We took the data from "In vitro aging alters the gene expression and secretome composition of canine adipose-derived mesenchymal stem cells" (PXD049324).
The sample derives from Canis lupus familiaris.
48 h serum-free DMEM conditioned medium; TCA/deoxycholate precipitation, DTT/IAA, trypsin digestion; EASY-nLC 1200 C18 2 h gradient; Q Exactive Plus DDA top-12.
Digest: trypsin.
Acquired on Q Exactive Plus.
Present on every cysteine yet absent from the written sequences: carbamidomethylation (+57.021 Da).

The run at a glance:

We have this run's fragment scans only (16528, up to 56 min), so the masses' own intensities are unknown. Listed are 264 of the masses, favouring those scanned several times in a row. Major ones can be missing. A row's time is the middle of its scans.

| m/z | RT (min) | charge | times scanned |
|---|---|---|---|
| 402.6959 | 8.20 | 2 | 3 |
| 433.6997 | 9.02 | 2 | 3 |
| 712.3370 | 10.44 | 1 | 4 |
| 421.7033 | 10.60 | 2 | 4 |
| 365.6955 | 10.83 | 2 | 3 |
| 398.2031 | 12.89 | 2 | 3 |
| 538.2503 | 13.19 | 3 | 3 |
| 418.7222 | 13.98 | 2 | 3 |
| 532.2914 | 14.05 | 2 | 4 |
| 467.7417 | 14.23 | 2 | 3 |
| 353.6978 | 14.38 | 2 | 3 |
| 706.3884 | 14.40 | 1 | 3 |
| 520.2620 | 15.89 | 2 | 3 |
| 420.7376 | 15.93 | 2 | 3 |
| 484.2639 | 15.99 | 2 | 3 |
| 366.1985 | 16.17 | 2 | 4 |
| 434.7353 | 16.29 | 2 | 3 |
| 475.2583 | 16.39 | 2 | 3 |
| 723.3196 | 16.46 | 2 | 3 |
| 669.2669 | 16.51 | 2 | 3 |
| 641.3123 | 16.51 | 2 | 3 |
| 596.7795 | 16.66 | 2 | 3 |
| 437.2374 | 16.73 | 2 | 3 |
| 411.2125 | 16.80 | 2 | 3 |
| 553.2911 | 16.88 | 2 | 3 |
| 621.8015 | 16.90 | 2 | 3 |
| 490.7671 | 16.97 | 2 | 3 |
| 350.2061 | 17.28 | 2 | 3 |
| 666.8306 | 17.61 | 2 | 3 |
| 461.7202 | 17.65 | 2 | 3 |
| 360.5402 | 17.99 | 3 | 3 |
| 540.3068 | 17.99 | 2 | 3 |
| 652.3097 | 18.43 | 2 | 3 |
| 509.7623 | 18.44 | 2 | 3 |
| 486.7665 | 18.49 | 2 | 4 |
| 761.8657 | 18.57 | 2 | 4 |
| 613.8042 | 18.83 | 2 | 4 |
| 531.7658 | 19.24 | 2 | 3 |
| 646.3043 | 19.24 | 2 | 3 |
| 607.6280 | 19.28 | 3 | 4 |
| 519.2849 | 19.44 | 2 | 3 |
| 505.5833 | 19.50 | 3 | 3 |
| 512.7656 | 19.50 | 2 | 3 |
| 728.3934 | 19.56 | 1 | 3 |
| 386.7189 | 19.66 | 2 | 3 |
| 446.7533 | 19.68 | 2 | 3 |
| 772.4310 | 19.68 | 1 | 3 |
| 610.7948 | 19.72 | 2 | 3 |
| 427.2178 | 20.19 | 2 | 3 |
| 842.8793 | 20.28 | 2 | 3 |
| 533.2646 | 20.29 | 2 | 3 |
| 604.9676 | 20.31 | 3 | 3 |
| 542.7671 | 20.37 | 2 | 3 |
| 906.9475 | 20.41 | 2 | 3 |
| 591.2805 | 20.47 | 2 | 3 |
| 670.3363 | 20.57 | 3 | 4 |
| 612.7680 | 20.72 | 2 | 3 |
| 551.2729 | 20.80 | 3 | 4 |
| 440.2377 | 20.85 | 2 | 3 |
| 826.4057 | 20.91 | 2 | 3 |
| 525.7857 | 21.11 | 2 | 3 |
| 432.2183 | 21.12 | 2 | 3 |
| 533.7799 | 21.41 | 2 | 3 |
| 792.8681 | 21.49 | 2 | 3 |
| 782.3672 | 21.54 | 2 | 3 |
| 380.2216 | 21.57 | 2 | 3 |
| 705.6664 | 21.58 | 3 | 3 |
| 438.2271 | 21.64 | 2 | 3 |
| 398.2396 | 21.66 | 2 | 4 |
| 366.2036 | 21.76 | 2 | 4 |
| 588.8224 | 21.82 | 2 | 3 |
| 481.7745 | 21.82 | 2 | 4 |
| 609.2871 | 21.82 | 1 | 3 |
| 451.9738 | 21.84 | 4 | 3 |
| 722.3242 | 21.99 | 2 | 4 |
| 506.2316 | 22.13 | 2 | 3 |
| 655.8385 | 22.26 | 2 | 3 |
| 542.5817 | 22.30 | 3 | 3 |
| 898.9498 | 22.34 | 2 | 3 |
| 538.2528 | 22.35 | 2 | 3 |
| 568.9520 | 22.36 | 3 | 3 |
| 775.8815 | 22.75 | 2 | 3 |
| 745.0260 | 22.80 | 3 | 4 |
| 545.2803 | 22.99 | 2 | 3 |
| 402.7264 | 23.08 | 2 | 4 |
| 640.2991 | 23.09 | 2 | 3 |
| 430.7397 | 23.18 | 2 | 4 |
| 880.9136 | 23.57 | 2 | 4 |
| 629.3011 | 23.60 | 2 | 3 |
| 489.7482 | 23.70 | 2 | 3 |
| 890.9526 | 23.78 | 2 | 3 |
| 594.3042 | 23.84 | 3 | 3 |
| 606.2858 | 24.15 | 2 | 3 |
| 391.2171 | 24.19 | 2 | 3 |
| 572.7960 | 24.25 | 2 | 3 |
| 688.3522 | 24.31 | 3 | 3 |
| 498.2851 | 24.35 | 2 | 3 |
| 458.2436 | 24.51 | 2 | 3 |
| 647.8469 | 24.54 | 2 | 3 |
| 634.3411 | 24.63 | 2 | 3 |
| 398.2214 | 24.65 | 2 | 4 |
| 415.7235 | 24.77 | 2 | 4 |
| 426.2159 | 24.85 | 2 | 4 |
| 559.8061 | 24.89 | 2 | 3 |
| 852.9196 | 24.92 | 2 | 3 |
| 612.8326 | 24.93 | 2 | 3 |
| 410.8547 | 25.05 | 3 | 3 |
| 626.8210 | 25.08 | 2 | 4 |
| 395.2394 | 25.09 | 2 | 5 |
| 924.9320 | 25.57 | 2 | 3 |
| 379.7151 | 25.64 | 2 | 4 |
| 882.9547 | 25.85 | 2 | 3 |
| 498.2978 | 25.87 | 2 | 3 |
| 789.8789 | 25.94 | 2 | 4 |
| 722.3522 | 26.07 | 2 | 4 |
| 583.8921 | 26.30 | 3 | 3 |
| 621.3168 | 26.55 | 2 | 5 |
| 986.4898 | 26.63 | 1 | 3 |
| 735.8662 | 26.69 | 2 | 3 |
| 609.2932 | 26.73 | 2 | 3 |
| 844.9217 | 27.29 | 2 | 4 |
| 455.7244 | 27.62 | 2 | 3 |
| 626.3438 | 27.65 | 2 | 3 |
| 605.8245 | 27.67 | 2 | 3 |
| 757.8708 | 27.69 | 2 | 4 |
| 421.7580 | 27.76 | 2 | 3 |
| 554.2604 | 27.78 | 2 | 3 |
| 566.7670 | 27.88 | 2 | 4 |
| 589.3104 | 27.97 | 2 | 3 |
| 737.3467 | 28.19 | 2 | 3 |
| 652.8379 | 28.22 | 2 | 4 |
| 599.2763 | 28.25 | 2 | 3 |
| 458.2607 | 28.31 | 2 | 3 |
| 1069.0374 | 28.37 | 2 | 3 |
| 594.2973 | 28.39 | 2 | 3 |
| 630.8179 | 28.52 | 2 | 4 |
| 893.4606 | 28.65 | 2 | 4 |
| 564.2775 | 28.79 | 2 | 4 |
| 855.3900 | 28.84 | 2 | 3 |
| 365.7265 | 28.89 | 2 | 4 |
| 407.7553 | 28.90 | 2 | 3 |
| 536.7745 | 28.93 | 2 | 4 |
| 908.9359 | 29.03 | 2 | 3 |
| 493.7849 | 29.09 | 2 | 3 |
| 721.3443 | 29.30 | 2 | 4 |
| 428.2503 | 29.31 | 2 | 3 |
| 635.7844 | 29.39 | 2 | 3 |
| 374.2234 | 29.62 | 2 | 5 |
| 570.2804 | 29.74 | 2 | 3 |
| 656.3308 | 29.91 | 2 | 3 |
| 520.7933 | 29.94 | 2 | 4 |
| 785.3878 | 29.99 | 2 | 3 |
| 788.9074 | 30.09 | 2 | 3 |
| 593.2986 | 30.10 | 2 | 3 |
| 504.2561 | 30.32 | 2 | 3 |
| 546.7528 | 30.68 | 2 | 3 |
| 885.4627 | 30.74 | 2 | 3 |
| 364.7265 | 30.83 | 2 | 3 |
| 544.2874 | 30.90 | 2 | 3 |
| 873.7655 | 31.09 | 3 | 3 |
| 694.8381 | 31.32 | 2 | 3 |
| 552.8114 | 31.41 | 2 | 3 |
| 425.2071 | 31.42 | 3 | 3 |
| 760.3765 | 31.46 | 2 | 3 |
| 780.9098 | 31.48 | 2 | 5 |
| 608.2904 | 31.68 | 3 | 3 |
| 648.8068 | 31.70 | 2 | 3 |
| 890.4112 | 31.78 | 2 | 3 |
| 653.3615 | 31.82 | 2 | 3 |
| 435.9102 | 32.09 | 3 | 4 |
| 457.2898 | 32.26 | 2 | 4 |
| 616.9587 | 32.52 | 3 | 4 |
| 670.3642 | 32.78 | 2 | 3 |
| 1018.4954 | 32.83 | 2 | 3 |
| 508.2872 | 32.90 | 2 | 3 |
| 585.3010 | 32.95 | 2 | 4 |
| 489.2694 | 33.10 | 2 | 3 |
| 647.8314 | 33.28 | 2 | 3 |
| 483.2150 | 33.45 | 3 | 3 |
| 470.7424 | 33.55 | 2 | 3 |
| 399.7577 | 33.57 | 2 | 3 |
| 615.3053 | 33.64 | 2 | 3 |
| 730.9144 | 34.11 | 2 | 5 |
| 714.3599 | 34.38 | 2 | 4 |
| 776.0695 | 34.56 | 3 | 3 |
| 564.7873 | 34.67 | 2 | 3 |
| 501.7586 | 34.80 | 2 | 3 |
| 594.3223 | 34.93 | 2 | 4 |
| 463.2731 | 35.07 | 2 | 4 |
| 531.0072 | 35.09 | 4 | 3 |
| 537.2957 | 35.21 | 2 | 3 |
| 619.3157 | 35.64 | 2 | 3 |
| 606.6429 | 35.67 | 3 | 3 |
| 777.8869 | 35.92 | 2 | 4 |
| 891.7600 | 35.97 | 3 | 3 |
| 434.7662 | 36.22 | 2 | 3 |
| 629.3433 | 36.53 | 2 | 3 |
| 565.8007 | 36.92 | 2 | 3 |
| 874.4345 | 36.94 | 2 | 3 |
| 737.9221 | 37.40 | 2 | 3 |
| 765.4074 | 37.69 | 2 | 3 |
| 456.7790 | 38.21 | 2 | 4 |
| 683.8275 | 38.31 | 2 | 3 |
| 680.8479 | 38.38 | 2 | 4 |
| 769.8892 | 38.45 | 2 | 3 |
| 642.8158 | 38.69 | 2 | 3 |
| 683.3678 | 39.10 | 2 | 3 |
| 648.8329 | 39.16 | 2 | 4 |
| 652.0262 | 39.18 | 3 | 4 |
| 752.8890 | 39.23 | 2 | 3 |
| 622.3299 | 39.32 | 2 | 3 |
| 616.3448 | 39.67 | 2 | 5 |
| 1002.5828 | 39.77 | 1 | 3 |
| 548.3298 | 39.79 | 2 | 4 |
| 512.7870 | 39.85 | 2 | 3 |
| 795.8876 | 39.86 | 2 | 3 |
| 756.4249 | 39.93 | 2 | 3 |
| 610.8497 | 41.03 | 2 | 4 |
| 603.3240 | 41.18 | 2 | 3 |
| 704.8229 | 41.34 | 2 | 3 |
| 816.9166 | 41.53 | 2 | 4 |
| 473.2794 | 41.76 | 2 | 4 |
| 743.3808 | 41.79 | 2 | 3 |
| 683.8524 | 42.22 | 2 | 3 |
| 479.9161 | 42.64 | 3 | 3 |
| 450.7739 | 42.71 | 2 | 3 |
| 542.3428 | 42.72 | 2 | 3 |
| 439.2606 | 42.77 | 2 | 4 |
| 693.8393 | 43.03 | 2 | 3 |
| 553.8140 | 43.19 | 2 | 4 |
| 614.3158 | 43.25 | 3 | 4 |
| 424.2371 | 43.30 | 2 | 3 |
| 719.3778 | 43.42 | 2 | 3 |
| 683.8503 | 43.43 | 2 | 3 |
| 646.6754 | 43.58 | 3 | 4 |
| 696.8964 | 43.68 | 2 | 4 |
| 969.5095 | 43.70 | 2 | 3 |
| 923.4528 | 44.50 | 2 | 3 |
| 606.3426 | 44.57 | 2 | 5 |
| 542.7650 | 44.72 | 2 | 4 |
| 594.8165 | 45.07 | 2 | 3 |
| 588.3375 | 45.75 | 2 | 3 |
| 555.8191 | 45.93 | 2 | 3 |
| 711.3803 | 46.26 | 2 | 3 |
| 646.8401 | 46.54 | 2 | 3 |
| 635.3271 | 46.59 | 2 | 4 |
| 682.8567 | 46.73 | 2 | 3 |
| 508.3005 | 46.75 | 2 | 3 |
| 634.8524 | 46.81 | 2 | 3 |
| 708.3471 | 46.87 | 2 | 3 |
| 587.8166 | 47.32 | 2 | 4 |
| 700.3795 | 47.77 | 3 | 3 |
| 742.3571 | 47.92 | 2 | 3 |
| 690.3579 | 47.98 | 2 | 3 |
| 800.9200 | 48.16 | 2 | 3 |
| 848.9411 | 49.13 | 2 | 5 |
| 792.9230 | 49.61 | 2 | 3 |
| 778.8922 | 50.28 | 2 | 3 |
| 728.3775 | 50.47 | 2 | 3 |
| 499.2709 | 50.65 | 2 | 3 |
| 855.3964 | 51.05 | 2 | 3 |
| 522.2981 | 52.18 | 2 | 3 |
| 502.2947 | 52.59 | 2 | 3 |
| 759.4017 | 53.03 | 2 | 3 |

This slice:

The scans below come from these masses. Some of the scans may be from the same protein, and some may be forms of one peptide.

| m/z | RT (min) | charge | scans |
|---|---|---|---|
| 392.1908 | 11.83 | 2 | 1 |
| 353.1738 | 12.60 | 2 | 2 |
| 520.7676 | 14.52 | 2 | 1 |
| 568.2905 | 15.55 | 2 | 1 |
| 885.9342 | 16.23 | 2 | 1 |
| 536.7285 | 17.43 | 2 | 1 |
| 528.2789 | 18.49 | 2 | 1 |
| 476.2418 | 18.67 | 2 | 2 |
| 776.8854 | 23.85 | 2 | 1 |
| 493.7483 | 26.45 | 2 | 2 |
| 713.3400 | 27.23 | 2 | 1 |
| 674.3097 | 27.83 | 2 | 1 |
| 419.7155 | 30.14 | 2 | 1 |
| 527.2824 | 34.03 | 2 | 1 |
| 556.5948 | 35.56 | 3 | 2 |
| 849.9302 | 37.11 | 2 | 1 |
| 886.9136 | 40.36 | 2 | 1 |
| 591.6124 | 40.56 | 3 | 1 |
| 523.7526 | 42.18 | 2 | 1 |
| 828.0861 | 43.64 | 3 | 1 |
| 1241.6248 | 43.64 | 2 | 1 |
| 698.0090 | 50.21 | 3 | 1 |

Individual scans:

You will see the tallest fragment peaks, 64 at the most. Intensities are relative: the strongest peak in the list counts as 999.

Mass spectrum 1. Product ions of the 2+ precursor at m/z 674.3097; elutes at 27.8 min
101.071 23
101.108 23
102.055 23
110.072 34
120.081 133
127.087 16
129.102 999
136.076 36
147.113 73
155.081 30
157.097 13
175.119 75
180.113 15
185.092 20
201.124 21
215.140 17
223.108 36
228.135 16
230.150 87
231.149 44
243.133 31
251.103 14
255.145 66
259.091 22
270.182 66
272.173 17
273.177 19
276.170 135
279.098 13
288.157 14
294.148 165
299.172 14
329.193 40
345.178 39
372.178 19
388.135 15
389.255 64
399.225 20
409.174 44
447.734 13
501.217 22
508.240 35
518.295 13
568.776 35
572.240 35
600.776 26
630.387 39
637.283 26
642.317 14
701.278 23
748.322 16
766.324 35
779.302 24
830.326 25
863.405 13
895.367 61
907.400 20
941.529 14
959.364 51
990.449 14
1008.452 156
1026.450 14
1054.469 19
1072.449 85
First choice: FKLEEEYDM(+15.99)K (99%)
Ions assigned: 147.113: y1 +K; 294.148: y2 +M(+15.99); 409.174: y3 +D; 572.240: y4 +Y; 701.278: y5 +E; 830.326: y6 +E; 959.364: y7 +E; 1072.449: y8 +L; 600.776: y9 2+ +K; 276.170: b2 +FK; 389.255: b3 +L; 518.295: b4 +E; 1054.469: b8; 129.102: y1-H2O; 230.150: y2-CH4SO; 345.178: y3-CH4SO; 508.240: y4-CH4SO; 637.283: y5-CH4SO; 766.324: y6-CH4SO; 895.367: y7-CH4SO; 1008.452: y8-CH4SO; 568.776: y9-CH4SO 2+; 372.178: internal LEE; 388.135: internal EEE; 501.217: internal LEEE; 101.108: K immonium; 102.055: E immonium; 120.081: F immonium; 136.076: Y immonium

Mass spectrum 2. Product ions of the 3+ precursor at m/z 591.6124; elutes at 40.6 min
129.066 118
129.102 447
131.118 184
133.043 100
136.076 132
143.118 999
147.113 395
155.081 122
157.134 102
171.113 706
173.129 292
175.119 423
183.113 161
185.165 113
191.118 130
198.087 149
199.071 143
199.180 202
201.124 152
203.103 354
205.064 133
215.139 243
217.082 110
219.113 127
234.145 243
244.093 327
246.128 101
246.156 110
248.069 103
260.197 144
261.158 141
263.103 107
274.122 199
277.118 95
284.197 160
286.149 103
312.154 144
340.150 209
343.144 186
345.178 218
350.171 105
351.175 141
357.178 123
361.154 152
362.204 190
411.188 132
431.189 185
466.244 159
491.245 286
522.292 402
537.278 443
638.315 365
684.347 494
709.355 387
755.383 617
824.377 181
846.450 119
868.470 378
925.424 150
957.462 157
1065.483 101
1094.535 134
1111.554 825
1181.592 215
First choice: AVLCSLGM(+15.99)TDAFEQSK (99%)
Ions assigned: 147.113: y1 +K; 234.145: y2 +S; 362.204: y3 +Q; 491.245: y4 +E; 246.128: y4 2+; 638.315: y5 +F; 709.355: y6 +A; 824.377: y7 +D; 925.424: y8 +T; 171.113: b2 +AV; 284.197: b3 +L; 129.102: y1-H2O; 345.178: y3-NH3; 1065.483: y10-CH4SO; 143.118: a2; 343.144: internal LCS-H2O; 361.154: internal LCS; 133.043: C(cam) immonium

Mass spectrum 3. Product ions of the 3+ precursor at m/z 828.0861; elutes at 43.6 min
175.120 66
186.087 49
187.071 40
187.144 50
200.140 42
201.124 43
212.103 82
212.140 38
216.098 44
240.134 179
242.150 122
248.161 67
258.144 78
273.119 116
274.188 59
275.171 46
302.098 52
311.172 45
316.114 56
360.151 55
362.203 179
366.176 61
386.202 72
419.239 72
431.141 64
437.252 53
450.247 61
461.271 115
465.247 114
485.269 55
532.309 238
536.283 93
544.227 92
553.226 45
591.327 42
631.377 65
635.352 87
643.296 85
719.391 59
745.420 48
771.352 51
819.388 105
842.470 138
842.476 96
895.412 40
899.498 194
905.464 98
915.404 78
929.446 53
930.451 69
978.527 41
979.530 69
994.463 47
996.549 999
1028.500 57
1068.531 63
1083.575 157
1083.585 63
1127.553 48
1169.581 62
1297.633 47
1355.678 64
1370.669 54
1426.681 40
First choice: GSIQVDGEELVSGQSPGPNVAVNTK (99%)
Ions assigned: 248.161: y2 +TK; 362.203: y3 +N; 461.271: y4 +V; 532.309: y5 +A; 631.377: y6 +V; 745.420: y7 +N; 842.470: y8 +P; 899.498: y9 +G; 450.247: y9 2+; 996.549: y10 +P; 1083.575: y11 +S; 1355.678: y14 +SGQ; 1169.581: y23 2+; 258.144: b3 +GSI; 386.202: b4 +Q; 485.269: b5 +V; 915.404: b9; 1028.500: b10 +L; 1127.553: b11 +V; 978.527: y10-H2O; 979.530: y10-NH3; 240.134: b3-H2O; 186.087: internal GQ; 187.071: internal GE; 201.124: internal SI; 212.103: internal PN; 216.098: internal QS; 242.150: internal IQ; 273.119: internal SGQ; 302.098: internal DGE; 311.172: internal PNV; 316.114: internal GEE; 360.151: internal SGQS; 366.176: internal PGPN; 431.141: internal DGEE; 465.247: internal PGPNV; 536.283: internal PGPNVA

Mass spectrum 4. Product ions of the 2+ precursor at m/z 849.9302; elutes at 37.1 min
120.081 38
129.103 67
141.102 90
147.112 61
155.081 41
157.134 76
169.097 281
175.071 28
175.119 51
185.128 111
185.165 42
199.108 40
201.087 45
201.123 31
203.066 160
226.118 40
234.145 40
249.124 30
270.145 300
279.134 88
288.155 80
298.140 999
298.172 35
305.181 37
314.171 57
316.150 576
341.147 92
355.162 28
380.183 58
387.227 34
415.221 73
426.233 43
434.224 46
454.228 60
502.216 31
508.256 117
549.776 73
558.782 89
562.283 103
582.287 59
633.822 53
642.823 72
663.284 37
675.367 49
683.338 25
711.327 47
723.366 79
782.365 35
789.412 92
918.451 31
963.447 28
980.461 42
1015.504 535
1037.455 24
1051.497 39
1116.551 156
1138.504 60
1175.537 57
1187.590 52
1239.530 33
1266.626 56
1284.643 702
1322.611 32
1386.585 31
First choice: unassigned

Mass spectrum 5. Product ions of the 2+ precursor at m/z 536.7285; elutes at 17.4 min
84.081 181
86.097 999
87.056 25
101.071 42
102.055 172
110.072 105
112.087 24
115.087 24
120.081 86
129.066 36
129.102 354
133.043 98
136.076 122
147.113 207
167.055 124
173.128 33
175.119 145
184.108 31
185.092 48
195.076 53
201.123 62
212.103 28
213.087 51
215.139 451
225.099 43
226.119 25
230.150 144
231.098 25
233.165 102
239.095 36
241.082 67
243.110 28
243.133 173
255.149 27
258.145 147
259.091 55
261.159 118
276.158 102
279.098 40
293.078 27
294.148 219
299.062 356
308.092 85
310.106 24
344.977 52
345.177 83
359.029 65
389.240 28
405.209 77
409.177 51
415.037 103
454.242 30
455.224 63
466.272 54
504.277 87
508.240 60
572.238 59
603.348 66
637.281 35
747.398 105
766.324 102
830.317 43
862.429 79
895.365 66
Against scan 1, this peptide measures about 275.16 Da lighter. The peaks in common include that scan's y1, y2, y3, y4 and y6. Moved by the same mass: that scan's b4 to 243.133 (b2 here).
First choice: LEEEYDM(+15.99)K (99%)
Ions assigned: 147.113: y1 +K; 294.148: y2 +M(+15.99); 409.177: y3 +D; 572.238: y4 +Y; 830.317: y6 +EE; 243.133: b2 +LE; 129.102: y1-H2O; 230.150: y2-CH4SO; 345.177: y3-CH4SO; 508.240: y4-CH4SO; 637.281: y5-CH4SO; 766.324: y6-CH4SO; 895.365: y7-CH4SO; 215.139: a2; 84.081: K-NH3 immonium; 86.097: L/I immonium; 102.055: E immonium; 136.076: Y immonium
Likely also present: NPDGSVVTER, charge 2, m/z 537.26; its peaks: 175.119: y1; 212.103: b2; 405.209: y3; 504.277: y4; 603.348: y5; 747.398: y7; 862.429: y8

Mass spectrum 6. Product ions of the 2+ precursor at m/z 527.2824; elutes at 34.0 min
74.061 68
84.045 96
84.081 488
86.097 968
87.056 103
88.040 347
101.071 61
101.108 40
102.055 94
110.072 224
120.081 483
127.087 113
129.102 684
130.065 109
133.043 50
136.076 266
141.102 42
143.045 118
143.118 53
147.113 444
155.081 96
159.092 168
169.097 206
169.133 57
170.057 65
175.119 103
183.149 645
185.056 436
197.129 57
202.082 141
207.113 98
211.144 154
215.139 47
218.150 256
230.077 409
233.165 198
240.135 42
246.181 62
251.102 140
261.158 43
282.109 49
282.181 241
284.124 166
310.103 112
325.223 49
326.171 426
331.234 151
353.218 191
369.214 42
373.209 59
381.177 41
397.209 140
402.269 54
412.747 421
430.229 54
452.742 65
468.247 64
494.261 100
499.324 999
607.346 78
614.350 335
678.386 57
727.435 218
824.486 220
First choice: DNPLDPALAK (99%)
Ions assigned: 147.113: y1 +K; 218.150: y2 +A; 331.234: y3 +L; 402.269: y4 +A; 499.324: y5 +P; 614.350: y6 +D; 727.435: y7 +L; 824.486: y8 +P; 412.747: y8 2+; 230.077: b2 +DN; 129.102: y1-H2O; 310.103: b3-NH3; 88.040: a1; 202.082: a2; 141.102: internal PA-CO; 169.097: internal PA; 183.149: internal PL-CO; 211.144: internal PL; 282.181: internal PAL; 284.124: internal DPA; 326.171: internal PLD; 353.218: internal PALA; 397.209: internal LDPA; 494.261: internal PLDPA; 607.346: internal PLDPAL; 84.081: K-NH3 immonium; 86.097: L/I immonium; 87.056: N immonium; 101.108: K immonium

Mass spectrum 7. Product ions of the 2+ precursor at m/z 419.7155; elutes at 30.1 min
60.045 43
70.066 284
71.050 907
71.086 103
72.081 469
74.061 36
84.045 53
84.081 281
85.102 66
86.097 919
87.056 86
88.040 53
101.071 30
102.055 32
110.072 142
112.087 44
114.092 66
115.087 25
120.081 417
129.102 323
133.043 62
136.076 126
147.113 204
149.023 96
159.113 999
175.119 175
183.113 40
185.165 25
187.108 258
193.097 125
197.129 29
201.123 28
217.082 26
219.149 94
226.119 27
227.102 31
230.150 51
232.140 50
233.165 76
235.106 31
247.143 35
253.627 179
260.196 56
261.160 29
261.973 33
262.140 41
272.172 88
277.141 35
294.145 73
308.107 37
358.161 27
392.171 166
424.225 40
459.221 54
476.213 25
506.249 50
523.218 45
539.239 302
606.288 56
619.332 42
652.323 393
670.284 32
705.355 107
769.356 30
First choice: SVLFCGR (99%)
Ions assigned: 175.119: y1 +R; 232.140: y2 +G; 392.171: y3 +C; 539.239: y4 +F; 652.323: y5 +L; 187.108: b2 +SV; 60.045: a1; 159.113: a2; 233.165: internal LF-CO; 261.160: internal LF; 308.107: internal FC; 72.081: V immonium; 86.097: L/I immonium; 112.087: R-NH3 immonium; 120.081: F immonium; 133.043: C(cam) immonium

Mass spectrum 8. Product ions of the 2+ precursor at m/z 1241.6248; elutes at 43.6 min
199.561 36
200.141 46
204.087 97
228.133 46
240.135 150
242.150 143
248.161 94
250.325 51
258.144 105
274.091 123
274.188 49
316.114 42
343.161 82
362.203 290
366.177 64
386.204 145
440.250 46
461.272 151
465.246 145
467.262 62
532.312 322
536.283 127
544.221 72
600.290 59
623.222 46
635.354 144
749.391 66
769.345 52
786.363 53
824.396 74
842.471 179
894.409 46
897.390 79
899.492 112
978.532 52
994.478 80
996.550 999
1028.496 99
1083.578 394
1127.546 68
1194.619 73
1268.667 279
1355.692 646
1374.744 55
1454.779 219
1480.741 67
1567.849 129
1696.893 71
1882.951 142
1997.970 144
The same neutral mass as scan 3, at another charge and at about the same time. Shared peaks include that scan's y3, y4, y5, y8, y9, y10, y11 and y14.
First choice: GSIQVDGEELVSGQSPGPNVAVNTK (99%)
Ions assigned: 248.161: y2 +TK; 362.203: y3 +N; 461.272: y4 +V; 532.312: y5 +A; 842.471: y8 +PNV; 899.492: y9 +G; 996.550: y10 +P; 1083.578: y11 +S; 1268.667: y13 +GQ; 1355.692: y14 +S; 1454.779: y15 +V; 1567.849: y16 +L; 1696.893: y17 +E; 1882.951: y19 +GE; 1997.970: y20 +D; 258.144: b3 +GSI; 386.204: b4 +Q; 600.290: b6 +VD; 786.363: b8 +GE; 1028.496: b10 +EL; 1127.546: b11 +V; 978.532: y10-H2O; 1194.619: y12-NH3; 240.135: b3-H2O; 467.262: b5-H2O; 769.345: b8-NH3; 897.390: b9-H2O; 200.141: internal QV-CO; 228.133: internal QV; 242.150: internal IQ; 316.114: internal GEE; 343.161: internal QVD; 366.177: internal PGPN; 465.246: internal PGPNV; 536.283: internal PGPNVA

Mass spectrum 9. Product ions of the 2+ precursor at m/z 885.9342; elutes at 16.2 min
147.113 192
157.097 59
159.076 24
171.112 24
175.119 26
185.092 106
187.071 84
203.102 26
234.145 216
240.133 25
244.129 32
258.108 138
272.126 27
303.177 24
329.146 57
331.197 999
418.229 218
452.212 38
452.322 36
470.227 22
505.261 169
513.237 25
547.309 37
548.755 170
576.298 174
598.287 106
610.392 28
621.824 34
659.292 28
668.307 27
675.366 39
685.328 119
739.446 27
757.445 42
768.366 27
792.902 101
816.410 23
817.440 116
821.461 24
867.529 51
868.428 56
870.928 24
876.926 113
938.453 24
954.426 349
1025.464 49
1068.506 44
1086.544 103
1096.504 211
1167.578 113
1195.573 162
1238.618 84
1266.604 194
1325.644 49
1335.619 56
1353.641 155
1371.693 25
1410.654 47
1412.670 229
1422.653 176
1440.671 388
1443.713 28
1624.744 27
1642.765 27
First choice: GEAAAERPGDAAVASSPSK (99%)
Ions assigned: 147.113: y1 +K; 234.145: y2 +S; 331.197: y3 +P; 418.229: y4 +S; 505.261: y5 +S; 576.298: y6 +A; 675.366: y7 +V; 817.440: y9 +AA; 1086.544: y12 +PGD; 621.824: y13 2+ +R; 1371.693: y14 +E; 792.902: y17 2+ +AAA; 187.071: b2 +GE; 258.108: b3 +A; 329.146: b4 +A; 685.328: b7 +AER; 954.426: b10 +PGD; 1025.464: b11 +A; 513.237: b11 2+; 1096.504: b12 +A; 548.755: b12 2+; 1195.573: b13 +V; 598.287: b13 2+; 1266.604: b14 +A; 1353.641: b15 +S; 1440.671: b16 +S; 1624.744: b18 +PS; 1335.619: b15-H2O; 1422.653: b16-H2O; 159.076: a2; 1068.506: a12; 1167.578: a13; 1238.618: a14; 1325.644: a15; 1412.670: a16; 876.926: parent-H2O 2+; 157.097: internal SP-CO; 171.112: internal AV; 185.092: internal SP; 272.126: internal EAA

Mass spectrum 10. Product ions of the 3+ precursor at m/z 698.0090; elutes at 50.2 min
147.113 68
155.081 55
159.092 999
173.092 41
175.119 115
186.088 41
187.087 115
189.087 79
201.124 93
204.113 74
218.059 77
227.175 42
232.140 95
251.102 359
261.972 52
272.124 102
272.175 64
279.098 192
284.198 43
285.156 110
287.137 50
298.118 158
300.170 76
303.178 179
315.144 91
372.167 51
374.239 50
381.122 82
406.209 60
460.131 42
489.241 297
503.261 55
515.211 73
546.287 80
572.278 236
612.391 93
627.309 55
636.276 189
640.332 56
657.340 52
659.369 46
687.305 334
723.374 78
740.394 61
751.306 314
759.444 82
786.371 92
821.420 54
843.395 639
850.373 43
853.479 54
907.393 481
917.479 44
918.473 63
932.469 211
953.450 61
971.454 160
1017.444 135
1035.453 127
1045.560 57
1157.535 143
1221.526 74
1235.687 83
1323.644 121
First choice: TSTANGLLLWQGVDM(+15.99)GEAGR (99%)
Ions assigned: 175.119: y1 +R; 232.140: y2 +G; 303.178: y3 +A; 489.241: y5 +GE; 636.276: y6 +M(+15.99); 751.306: y7 +D; 850.373: y8 +V; 907.393: y9 +G; 1035.453: y10 +Q; 1221.526: y11 +W; 189.087: b2 +TS; 572.278: y6-CH4SO; 687.305: y7-CH4SO; 786.371: y8-CH4SO; 843.395: y9-CH4SO; 971.454: y10-CH4SO; 1017.444: y10-H2O; 1157.535: y11-CH4SO; 272.124: b3-H2O; 515.211: b6-NH3; 627.309: b7-H2O; 740.394: b8-H2O; 853.479: b9-H2O; 155.081: internal TA-H2O; 173.092: internal TA; 186.088: internal AN; 227.175: internal LL; 272.175: internal LW-CO; 284.198: internal GLL; 285.156: internal NGL; 287.137: internal TAN; 300.170: internal LW; 315.144: internal WQ; 372.167: internal WQG; 159.092: W immonium

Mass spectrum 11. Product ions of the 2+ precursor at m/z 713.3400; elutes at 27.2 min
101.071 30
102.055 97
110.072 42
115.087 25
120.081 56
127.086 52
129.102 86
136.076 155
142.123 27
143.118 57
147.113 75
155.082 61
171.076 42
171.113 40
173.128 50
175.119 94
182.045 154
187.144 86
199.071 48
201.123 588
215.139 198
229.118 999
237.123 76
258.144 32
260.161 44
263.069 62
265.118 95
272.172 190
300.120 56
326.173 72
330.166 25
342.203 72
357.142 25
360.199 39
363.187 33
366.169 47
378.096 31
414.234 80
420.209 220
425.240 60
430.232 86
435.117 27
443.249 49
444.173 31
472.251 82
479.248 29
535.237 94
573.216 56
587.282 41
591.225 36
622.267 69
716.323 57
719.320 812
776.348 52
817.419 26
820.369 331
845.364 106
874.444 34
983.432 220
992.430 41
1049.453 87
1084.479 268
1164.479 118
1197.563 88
First choice: VEITYTPSDGSEK (99%)
Ions assigned: 147.113: y1 +K; 363.187: y3 +SE; 420.209: y4 +G; 535.237: y5 +D; 622.267: y6 +S; 719.320: y7 +P; 820.369: y8 +T; 983.432: y9 +Y; 1084.479: y10 +T; 1197.563: y11 +I; 229.118: b2 +VE; 342.203: b3 +I; 443.249: b4 +T; 129.102: y1-H2O; 258.144: y2-H2O; 425.240: b4-H2O; 201.123: a2; 187.144: internal IT-CO; 215.139: internal IT; 237.123: internal TY-CO; 265.118: internal TY; 300.120: internal PSD; 357.142: internal PSDG; 444.173: internal PSDGS; 479.248: internal ITYT; 573.216: internal PSDGSE; 102.055: E immonium; 136.076: Y immonium

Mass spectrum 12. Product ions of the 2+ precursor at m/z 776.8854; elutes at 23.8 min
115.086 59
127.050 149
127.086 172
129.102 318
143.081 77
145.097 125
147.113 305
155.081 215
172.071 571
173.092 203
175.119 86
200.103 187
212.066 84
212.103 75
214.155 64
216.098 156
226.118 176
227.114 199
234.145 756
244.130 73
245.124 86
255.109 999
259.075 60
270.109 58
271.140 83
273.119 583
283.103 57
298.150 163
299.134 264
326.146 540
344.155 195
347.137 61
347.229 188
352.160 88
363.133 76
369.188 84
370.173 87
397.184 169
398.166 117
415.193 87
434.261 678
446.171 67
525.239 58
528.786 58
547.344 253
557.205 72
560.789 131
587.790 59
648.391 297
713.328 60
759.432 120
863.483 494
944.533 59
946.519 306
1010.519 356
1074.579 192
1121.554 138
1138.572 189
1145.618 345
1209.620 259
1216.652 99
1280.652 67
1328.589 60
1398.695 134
First choice: GNTAAQM(+15.99)SQTLSLSK (99%)
Ions assigned: 147.113: y1 +K; 234.145: y2 +S; 347.229: y3 +L; 434.261: y4 +S; 547.344: y5 +L; 648.391: y6 +T; 863.483: y8 +SQ; 1010.519: y9 +M(+15.99); 1138.572: y10 +Q; 1209.620: y11 +A; 1280.652: y12 +A; 172.071: b2 +GN; 273.119: b3 +T; 344.155: b4 +A; 415.193: b5 +A; 129.102: y1-H2O; 946.519: y9-CH4SO; 1074.579: y10-CH4SO; 1121.554: y10-NH3; 560.789: y10-H2O 2+; 1145.618: y11-CH4SO; 1216.652: y12-CH4SO; 255.109: b3-H2O; 326.146: b4-H2O; 397.184: b5-H2O; 398.166: b5-NH3; 525.239: b6-H2O; 245.124: a3; 115.086: internal AA-CO; 143.081: internal AA; 145.097: internal TA-CO; 155.081: internal TA-H2O; 173.092: internal TA; 200.103: internal AQ; 216.098: internal NT; 226.118: internal TAA-H2O; 244.130: internal TAA; 271.140: internal AAQ; 347.137: internal AQM(+15.99); 363.133: internal QM(+15.99)S

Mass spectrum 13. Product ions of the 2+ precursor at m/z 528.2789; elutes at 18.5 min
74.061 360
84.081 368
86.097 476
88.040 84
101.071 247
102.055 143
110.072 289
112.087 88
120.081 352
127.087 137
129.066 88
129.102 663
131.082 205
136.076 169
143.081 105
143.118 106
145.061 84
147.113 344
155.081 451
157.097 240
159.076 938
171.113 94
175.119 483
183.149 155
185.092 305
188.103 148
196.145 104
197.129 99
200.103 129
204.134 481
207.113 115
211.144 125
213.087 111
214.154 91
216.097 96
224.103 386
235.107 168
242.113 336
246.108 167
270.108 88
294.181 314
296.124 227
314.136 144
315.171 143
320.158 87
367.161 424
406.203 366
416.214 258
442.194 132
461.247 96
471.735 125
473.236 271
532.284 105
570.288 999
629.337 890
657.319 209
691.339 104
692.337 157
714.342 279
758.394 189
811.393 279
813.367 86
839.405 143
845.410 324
First choice: LPSEPGSAAAR (99%)
Ions assigned: 175.119: y1 +R; 532.284: y6; 629.337: y7 +P; 315.171: y7 2+; 845.410: y9 +SE; 471.735: y10 2+ +P; 211.144: b2 +LP; 183.149: a2; 86.097: L/I immonium; 102.055: E immonium; 112.087: R-NH3 immonium

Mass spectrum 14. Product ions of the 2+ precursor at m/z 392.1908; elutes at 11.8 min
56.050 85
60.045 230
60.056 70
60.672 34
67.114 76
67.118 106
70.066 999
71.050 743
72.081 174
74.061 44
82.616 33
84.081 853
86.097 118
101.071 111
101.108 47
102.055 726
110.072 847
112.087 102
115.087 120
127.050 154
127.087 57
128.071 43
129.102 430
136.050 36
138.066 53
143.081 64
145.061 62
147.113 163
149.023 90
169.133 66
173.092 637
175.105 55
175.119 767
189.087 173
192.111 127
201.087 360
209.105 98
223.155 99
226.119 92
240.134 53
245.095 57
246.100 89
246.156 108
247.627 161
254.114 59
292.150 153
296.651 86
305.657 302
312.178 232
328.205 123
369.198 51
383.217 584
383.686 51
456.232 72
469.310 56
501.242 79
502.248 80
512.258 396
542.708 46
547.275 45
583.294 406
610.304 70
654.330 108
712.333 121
First choice: EAAEAHR (99%)
Ions assigned: 175.119: y1 +R; 312.178: y2 +H; 383.217: y3 +A; 512.258: y4 +E; 583.294: y5 +A; 292.150: y5 2+; 654.330: y6 +A; 201.087: b2 +EA; 247.627: y4-H2O 2+; 254.114: b3-H2O; 102.055: a1; 173.092: a2; 115.087: internal AA-CO; 143.081: internal AA; 209.105: internal AH; 110.072: H immonium; 112.087: R-NH3 immonium

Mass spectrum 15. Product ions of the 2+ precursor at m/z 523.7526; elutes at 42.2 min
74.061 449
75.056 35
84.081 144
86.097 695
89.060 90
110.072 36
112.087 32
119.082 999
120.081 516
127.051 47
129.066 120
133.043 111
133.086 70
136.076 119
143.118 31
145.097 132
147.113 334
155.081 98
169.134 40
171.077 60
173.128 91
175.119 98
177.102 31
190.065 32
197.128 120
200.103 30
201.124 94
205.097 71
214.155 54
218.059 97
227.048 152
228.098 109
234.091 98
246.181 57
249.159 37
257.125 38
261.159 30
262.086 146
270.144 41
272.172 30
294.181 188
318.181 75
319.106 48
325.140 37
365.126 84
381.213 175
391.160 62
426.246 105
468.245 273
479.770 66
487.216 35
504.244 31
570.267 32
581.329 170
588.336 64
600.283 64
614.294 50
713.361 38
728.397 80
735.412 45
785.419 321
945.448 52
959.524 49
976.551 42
First choice: TCGFLSSFK (99%)
Ions assigned: 147.113: y1 +K; 294.181: y2 +F; 381.213: y3 +S; 468.245: y4 +S; 581.329: y5 +L; 728.397: y6 +F; 785.419: y7 +G; 945.448: y8 +C; 262.086: b2 +TC; 319.106: b3 +G; 74.061: a1; 234.091: a2; 173.128: internal LS-CO; 177.102: internal GF-CO; 190.065: internal CG-CO; 201.124: internal LS; 205.097: internal GF; 218.059: internal CG; 261.159: internal FL; 318.181: internal GFL; 365.126: internal CGF; 84.081: K-NH3 immonium; 86.097: L/I immonium; 120.081: F immonium; 133.043: C(cam) immonium

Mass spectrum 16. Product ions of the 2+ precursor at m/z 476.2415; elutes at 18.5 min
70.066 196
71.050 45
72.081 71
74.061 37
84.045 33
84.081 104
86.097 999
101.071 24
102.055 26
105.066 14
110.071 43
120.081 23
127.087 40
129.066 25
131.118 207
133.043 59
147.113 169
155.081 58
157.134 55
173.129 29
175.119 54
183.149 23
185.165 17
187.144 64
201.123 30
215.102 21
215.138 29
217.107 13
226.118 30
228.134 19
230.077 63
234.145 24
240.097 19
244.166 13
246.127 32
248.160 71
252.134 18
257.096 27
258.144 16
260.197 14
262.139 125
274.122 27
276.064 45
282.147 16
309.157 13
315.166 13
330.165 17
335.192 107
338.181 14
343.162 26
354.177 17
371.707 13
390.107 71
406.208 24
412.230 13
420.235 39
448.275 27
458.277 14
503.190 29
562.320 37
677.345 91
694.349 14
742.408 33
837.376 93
First choice: not identified

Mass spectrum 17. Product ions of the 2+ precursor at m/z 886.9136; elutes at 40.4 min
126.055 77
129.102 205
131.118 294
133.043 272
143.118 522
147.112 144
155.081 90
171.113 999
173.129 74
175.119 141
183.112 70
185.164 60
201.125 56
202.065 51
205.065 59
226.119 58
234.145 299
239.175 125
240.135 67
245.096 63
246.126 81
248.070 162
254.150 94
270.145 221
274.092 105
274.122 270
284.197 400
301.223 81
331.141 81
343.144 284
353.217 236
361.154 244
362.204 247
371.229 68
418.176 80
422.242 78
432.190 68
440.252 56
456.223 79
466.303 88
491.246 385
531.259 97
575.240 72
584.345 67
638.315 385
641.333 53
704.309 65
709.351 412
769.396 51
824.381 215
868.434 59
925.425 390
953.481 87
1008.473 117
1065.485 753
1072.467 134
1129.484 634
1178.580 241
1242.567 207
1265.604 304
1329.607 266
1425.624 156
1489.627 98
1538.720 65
The same neutral mass as scan 2, at another charge and at about the same time. The peaks in common include that scan's y1, y2, y3, y4, y5, y6, y7 and y8.
First choice: AVLCSLGM(+15.99)TDAFEQSK (99%)
Ions assigned: 147.112: y1 +K; 234.145: y2 +S; 362.204: y3 +Q; 491.246: y4 +E; 638.315: y5 +F; 709.351: y6 +A; 824.381: y7 +D; 925.425: y8 +T; 1072.467: y9 +M(+15.99); 1129.484: y10 +G; 1242.567: y11 +L; 1329.607: y12 +S; 1489.627: y13 +C; 171.113: b2 +AV; 284.197: b3 +L; 531.259: b5 +CS; 129.102: y1-H2O; 1065.485: y10-CH4SO; 1265.604: y12-CH4SO; 1425.624: y13-CH4SO; 1538.720: y14-CH4SO; 143.118: a2; 173.129: internal SL-CO; 183.112: internal SL-H2O; 201.125: internal SL; 205.065: internal GM(+15.99); 246.126: internal LC-CO; 248.070: internal CS; 274.122: internal LC; 343.144: internal LCS-H2O; 361.154: internal LCS; 418.176: internal CSLG; 133.043: C(cam) immonium

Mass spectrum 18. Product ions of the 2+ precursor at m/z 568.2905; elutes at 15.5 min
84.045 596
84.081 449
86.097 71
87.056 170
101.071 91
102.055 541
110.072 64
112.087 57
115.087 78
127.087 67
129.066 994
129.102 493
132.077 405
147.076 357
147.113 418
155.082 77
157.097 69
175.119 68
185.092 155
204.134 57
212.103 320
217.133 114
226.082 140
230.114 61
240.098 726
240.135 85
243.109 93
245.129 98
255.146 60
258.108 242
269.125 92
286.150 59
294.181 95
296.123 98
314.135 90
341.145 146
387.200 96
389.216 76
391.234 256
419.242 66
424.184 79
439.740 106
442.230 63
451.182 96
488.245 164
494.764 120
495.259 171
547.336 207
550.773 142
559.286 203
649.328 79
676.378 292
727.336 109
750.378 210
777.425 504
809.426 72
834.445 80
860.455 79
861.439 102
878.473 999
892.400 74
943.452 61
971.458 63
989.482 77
First choice: EQTTERPFK (99%)
Ions assigned: 147.113: y1 +K; 294.181: y2 +F; 391.234: y3 +P; 547.336: y4 +R; 676.378: y5 +E; 777.425: y6 +T; 389.216: y6 2+; 878.473: y7 +T; 439.740: y7 2+; 258.108: b2 +EQ; 129.102: y1-H2O; 860.455: y7-H2O; 861.439: y7-NH3; 494.764: y8-H2O 2+; 495.259: y8-NH3 2+; 240.098: b2-H2O; 341.145: b3-H2O; 727.336: b6-H2O; 971.458: b8-H2O; 102.055: a1; 230.114: a2; 559.286: parent-H2O 2+; 217.133: internal PF-CO; 245.129: internal PF; 286.150: internal ER; 387.200: internal TER; 488.245: internal TTER; 84.045: E-H2O immonium; 84.081: K-NH3 immonium; 101.071: Q immonium; 112.087: R-NH3 immonium

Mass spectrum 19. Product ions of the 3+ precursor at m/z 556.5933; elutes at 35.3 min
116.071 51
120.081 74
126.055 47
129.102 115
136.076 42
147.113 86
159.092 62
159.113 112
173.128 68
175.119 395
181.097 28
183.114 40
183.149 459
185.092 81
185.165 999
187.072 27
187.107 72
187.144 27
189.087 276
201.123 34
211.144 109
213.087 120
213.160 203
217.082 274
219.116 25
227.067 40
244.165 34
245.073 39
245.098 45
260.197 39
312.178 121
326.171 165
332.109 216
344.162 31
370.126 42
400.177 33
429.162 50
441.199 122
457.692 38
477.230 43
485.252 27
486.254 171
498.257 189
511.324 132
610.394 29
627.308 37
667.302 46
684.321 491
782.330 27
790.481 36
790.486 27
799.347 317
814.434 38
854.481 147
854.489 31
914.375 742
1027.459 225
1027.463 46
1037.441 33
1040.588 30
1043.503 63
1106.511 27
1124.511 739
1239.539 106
First choice: LVSEDPIDDGEWHR (99%)
Ions assigned: 175.119: y1 +R; 312.178: y2 +H; 498.257: y3 +W; 684.321: y5 +GE; 799.347: y6 +D; 400.177: y6 2+; 914.375: y7 +D; 457.692: y7 2+; 1027.459: y8 +I; 1124.511: y9 +P; 1239.539: y10 +D; 213.160: b2 +LV; 1106.511: y9-H2O; 185.165: a2; 159.113: internal VS-CO; 183.149: internal PI-CO; 185.092: internal DP-CO; 187.072: internal GE; 187.107: internal VS; 189.087: internal SE-CO; 211.144: internal PI; 213.087: internal DP; 217.082: internal SE; 326.171: internal DPI; 332.109: internal SED; 429.162: internal SEDP; 441.199: internal DPID; 159.092: W immonium

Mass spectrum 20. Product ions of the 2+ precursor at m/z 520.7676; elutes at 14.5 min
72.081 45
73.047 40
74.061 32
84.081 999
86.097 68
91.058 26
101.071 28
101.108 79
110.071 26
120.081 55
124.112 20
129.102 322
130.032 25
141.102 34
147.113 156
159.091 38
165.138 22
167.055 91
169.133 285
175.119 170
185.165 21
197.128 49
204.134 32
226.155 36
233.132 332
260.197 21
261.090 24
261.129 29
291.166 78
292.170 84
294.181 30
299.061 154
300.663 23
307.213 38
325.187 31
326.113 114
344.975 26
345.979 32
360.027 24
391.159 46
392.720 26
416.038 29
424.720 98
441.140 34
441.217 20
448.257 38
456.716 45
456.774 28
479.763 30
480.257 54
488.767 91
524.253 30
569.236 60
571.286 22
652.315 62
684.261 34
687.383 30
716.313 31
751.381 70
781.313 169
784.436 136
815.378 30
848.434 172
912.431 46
First choice: KPVQM(+15.99)M(+15.99)FK (90%)
Ions assigned: 147.113: y1 +K; 294.181: y2 +F; 441.217: y3 +M(+15.99); 716.313: y5 +QM(+15.99); 815.378: y6 +V; 912.431: y7 +P; 456.716: y7 2+; 226.155: b2 +KP; 300.663: b5 2+ +VQM(+15.99); 129.102: y1-H2O; 524.253: y4-CH4SO; 652.315: y5-CH4SO; 751.381: y6-CH4SO; 848.434: y7-CH4SO; 424.720: y7-CH4SO 2+; 307.213: b3-H2O; 101.108: a1; 488.767: parent-CH4SO 2+; 72.081: V immonium; 84.081: K-NH3 immonium; 101.071: Q immonium; 120.081: F immonium

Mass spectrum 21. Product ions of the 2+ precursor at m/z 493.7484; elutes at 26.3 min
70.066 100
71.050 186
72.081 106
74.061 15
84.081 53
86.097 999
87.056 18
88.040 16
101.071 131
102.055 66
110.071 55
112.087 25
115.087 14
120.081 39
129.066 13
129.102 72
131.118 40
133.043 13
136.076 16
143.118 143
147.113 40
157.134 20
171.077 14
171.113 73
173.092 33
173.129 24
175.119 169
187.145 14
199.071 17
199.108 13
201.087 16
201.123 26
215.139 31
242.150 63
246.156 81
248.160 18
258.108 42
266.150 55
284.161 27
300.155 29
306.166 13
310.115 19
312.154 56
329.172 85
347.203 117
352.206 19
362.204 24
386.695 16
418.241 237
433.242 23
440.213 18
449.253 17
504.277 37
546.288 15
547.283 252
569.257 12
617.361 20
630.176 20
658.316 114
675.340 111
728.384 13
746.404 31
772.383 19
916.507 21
First choice: DVPQEDRK (98%)
Ions assigned: 147.113: y1 +K; 418.241: y3 +DR; 547.283: y4 +E; 675.340: y5 +Q; 386.695: y6 2+ +P; 312.154: b3 +DVP; 440.213: b4 +Q; 569.257: b5 +E; 129.102: y1-H2O; 658.316: y5-NH3; 329.172: y5-H2O 2+; 88.040: a1; 284.161: a3; 70.066: P immonium; 72.081: V immonium; 84.081: K-NH3 immonium; 101.071: Q immonium; 102.055: E immonium; 112.087: R-NH3 immonium

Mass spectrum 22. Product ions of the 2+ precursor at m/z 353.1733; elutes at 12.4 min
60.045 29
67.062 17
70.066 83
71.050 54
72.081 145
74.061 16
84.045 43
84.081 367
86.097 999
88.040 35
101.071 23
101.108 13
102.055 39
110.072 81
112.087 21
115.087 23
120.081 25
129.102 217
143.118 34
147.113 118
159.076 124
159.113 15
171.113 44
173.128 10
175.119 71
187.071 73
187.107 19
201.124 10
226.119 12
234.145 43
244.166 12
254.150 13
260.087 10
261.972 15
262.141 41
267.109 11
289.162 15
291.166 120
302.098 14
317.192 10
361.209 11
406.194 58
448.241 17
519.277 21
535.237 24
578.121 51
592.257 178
First choice: LGEDGSK (95%)
Ions assigned: 147.113: y1 +K; 234.145: y2 +S; 291.166: y3 +G; 406.194: y4 +D; 535.237: y5 +E; 592.257: y6 +G; 171.113: b2 +LG; 129.102: y1-H2O; 143.118: a2; 159.076: internal GE-CO; 187.071: internal GE; 260.087: internal DGS; 302.098: internal GED; 60.045: S immonium; 84.045: E-H2O immonium; 84.081: K-NH3 immonium; 86.097: L/I immonium; 88.040: D immonium; 101.108: K immonium; 102.055: E immonium

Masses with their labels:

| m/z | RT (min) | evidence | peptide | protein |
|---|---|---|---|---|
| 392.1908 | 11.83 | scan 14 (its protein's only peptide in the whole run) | EAAEAHR | METAP2 (rests on one peptide) |
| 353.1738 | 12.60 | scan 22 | LGEDGSK | SERPINB6 |
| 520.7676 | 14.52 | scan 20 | KPVQM(+15.99)M(+15.99)FK | SERPINB6 |
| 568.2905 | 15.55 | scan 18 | EQTTERPFK | SERPINB6 |
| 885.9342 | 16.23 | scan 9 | GEAAAERPGDAAVASSPSK | Myristoylated alanine-rich C-kinase substrate (A0A8C0MB33) |
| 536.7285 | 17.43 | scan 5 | LEEEYDM(+15.99)K | SERPINB6 |
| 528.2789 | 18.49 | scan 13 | LPSEPGSAAAR | LAMA2 |
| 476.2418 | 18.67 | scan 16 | no label | - |
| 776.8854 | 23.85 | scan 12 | GNTAAQM(+15.99)SQTLSLSK | SERPINB6 |
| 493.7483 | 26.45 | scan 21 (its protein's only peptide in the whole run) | DVPQEDRK | Ankyrin 3 (A0A8C0Q539) (rests on one peptide) |
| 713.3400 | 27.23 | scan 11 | VEITYTPSDGSEK | IDH1 |
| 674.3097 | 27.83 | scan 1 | FKLEEEYDM(+15.99)K | SERPINB6 |
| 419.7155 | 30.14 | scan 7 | SVLFCGR | SERPINB6 |
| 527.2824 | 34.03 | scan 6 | DNPLDPALAK | Leucine-rich repeat-containing protein 59 (A0A8C0SB73) |
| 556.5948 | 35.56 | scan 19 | LVSEDPIDDGEWHR | HSPG2 |
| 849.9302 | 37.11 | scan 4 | no label | - |
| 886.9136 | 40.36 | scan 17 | AVLCSLGM(+15.99)TDAFEQSK | SERPINB6 |
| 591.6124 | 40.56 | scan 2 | AVLCSLGM(+15.99)TDAFEQSK | SERPINB6 |
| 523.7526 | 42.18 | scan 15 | TCGFLSSFK | SERPINB6 |
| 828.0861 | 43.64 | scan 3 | GSIQVDGEELVSGQSPGPNVAVNTK | HSPG2 |
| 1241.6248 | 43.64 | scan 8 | GSIQVDGEELVSGQSPGPNVAVNTK | HSPG2 |
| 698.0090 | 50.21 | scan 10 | TSTANGLLLWQGVDM(+15.99)GEAGR | HSPG2 |

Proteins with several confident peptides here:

- Scans 1, 2, 5, 7, 12, 15, 17, 18, 20 and 22: 9 peptides of Serpin B6 (SERPINB6, A0A8C0T7M8). These scans cover residues 39-45, 67-81, 119-127, 200-208, 215-222, 294-319 and 387-393 of its 397 residues.
- Scans 3, 8, 10 and 19: 3 peptides of Basement membrane-specific heparan sulfate proteoglycan core protein (HSPG2, A0A8C0M575). These scans cover residues 4172-4191, 4218-4231 and 4241-4265 of its 4392 residues.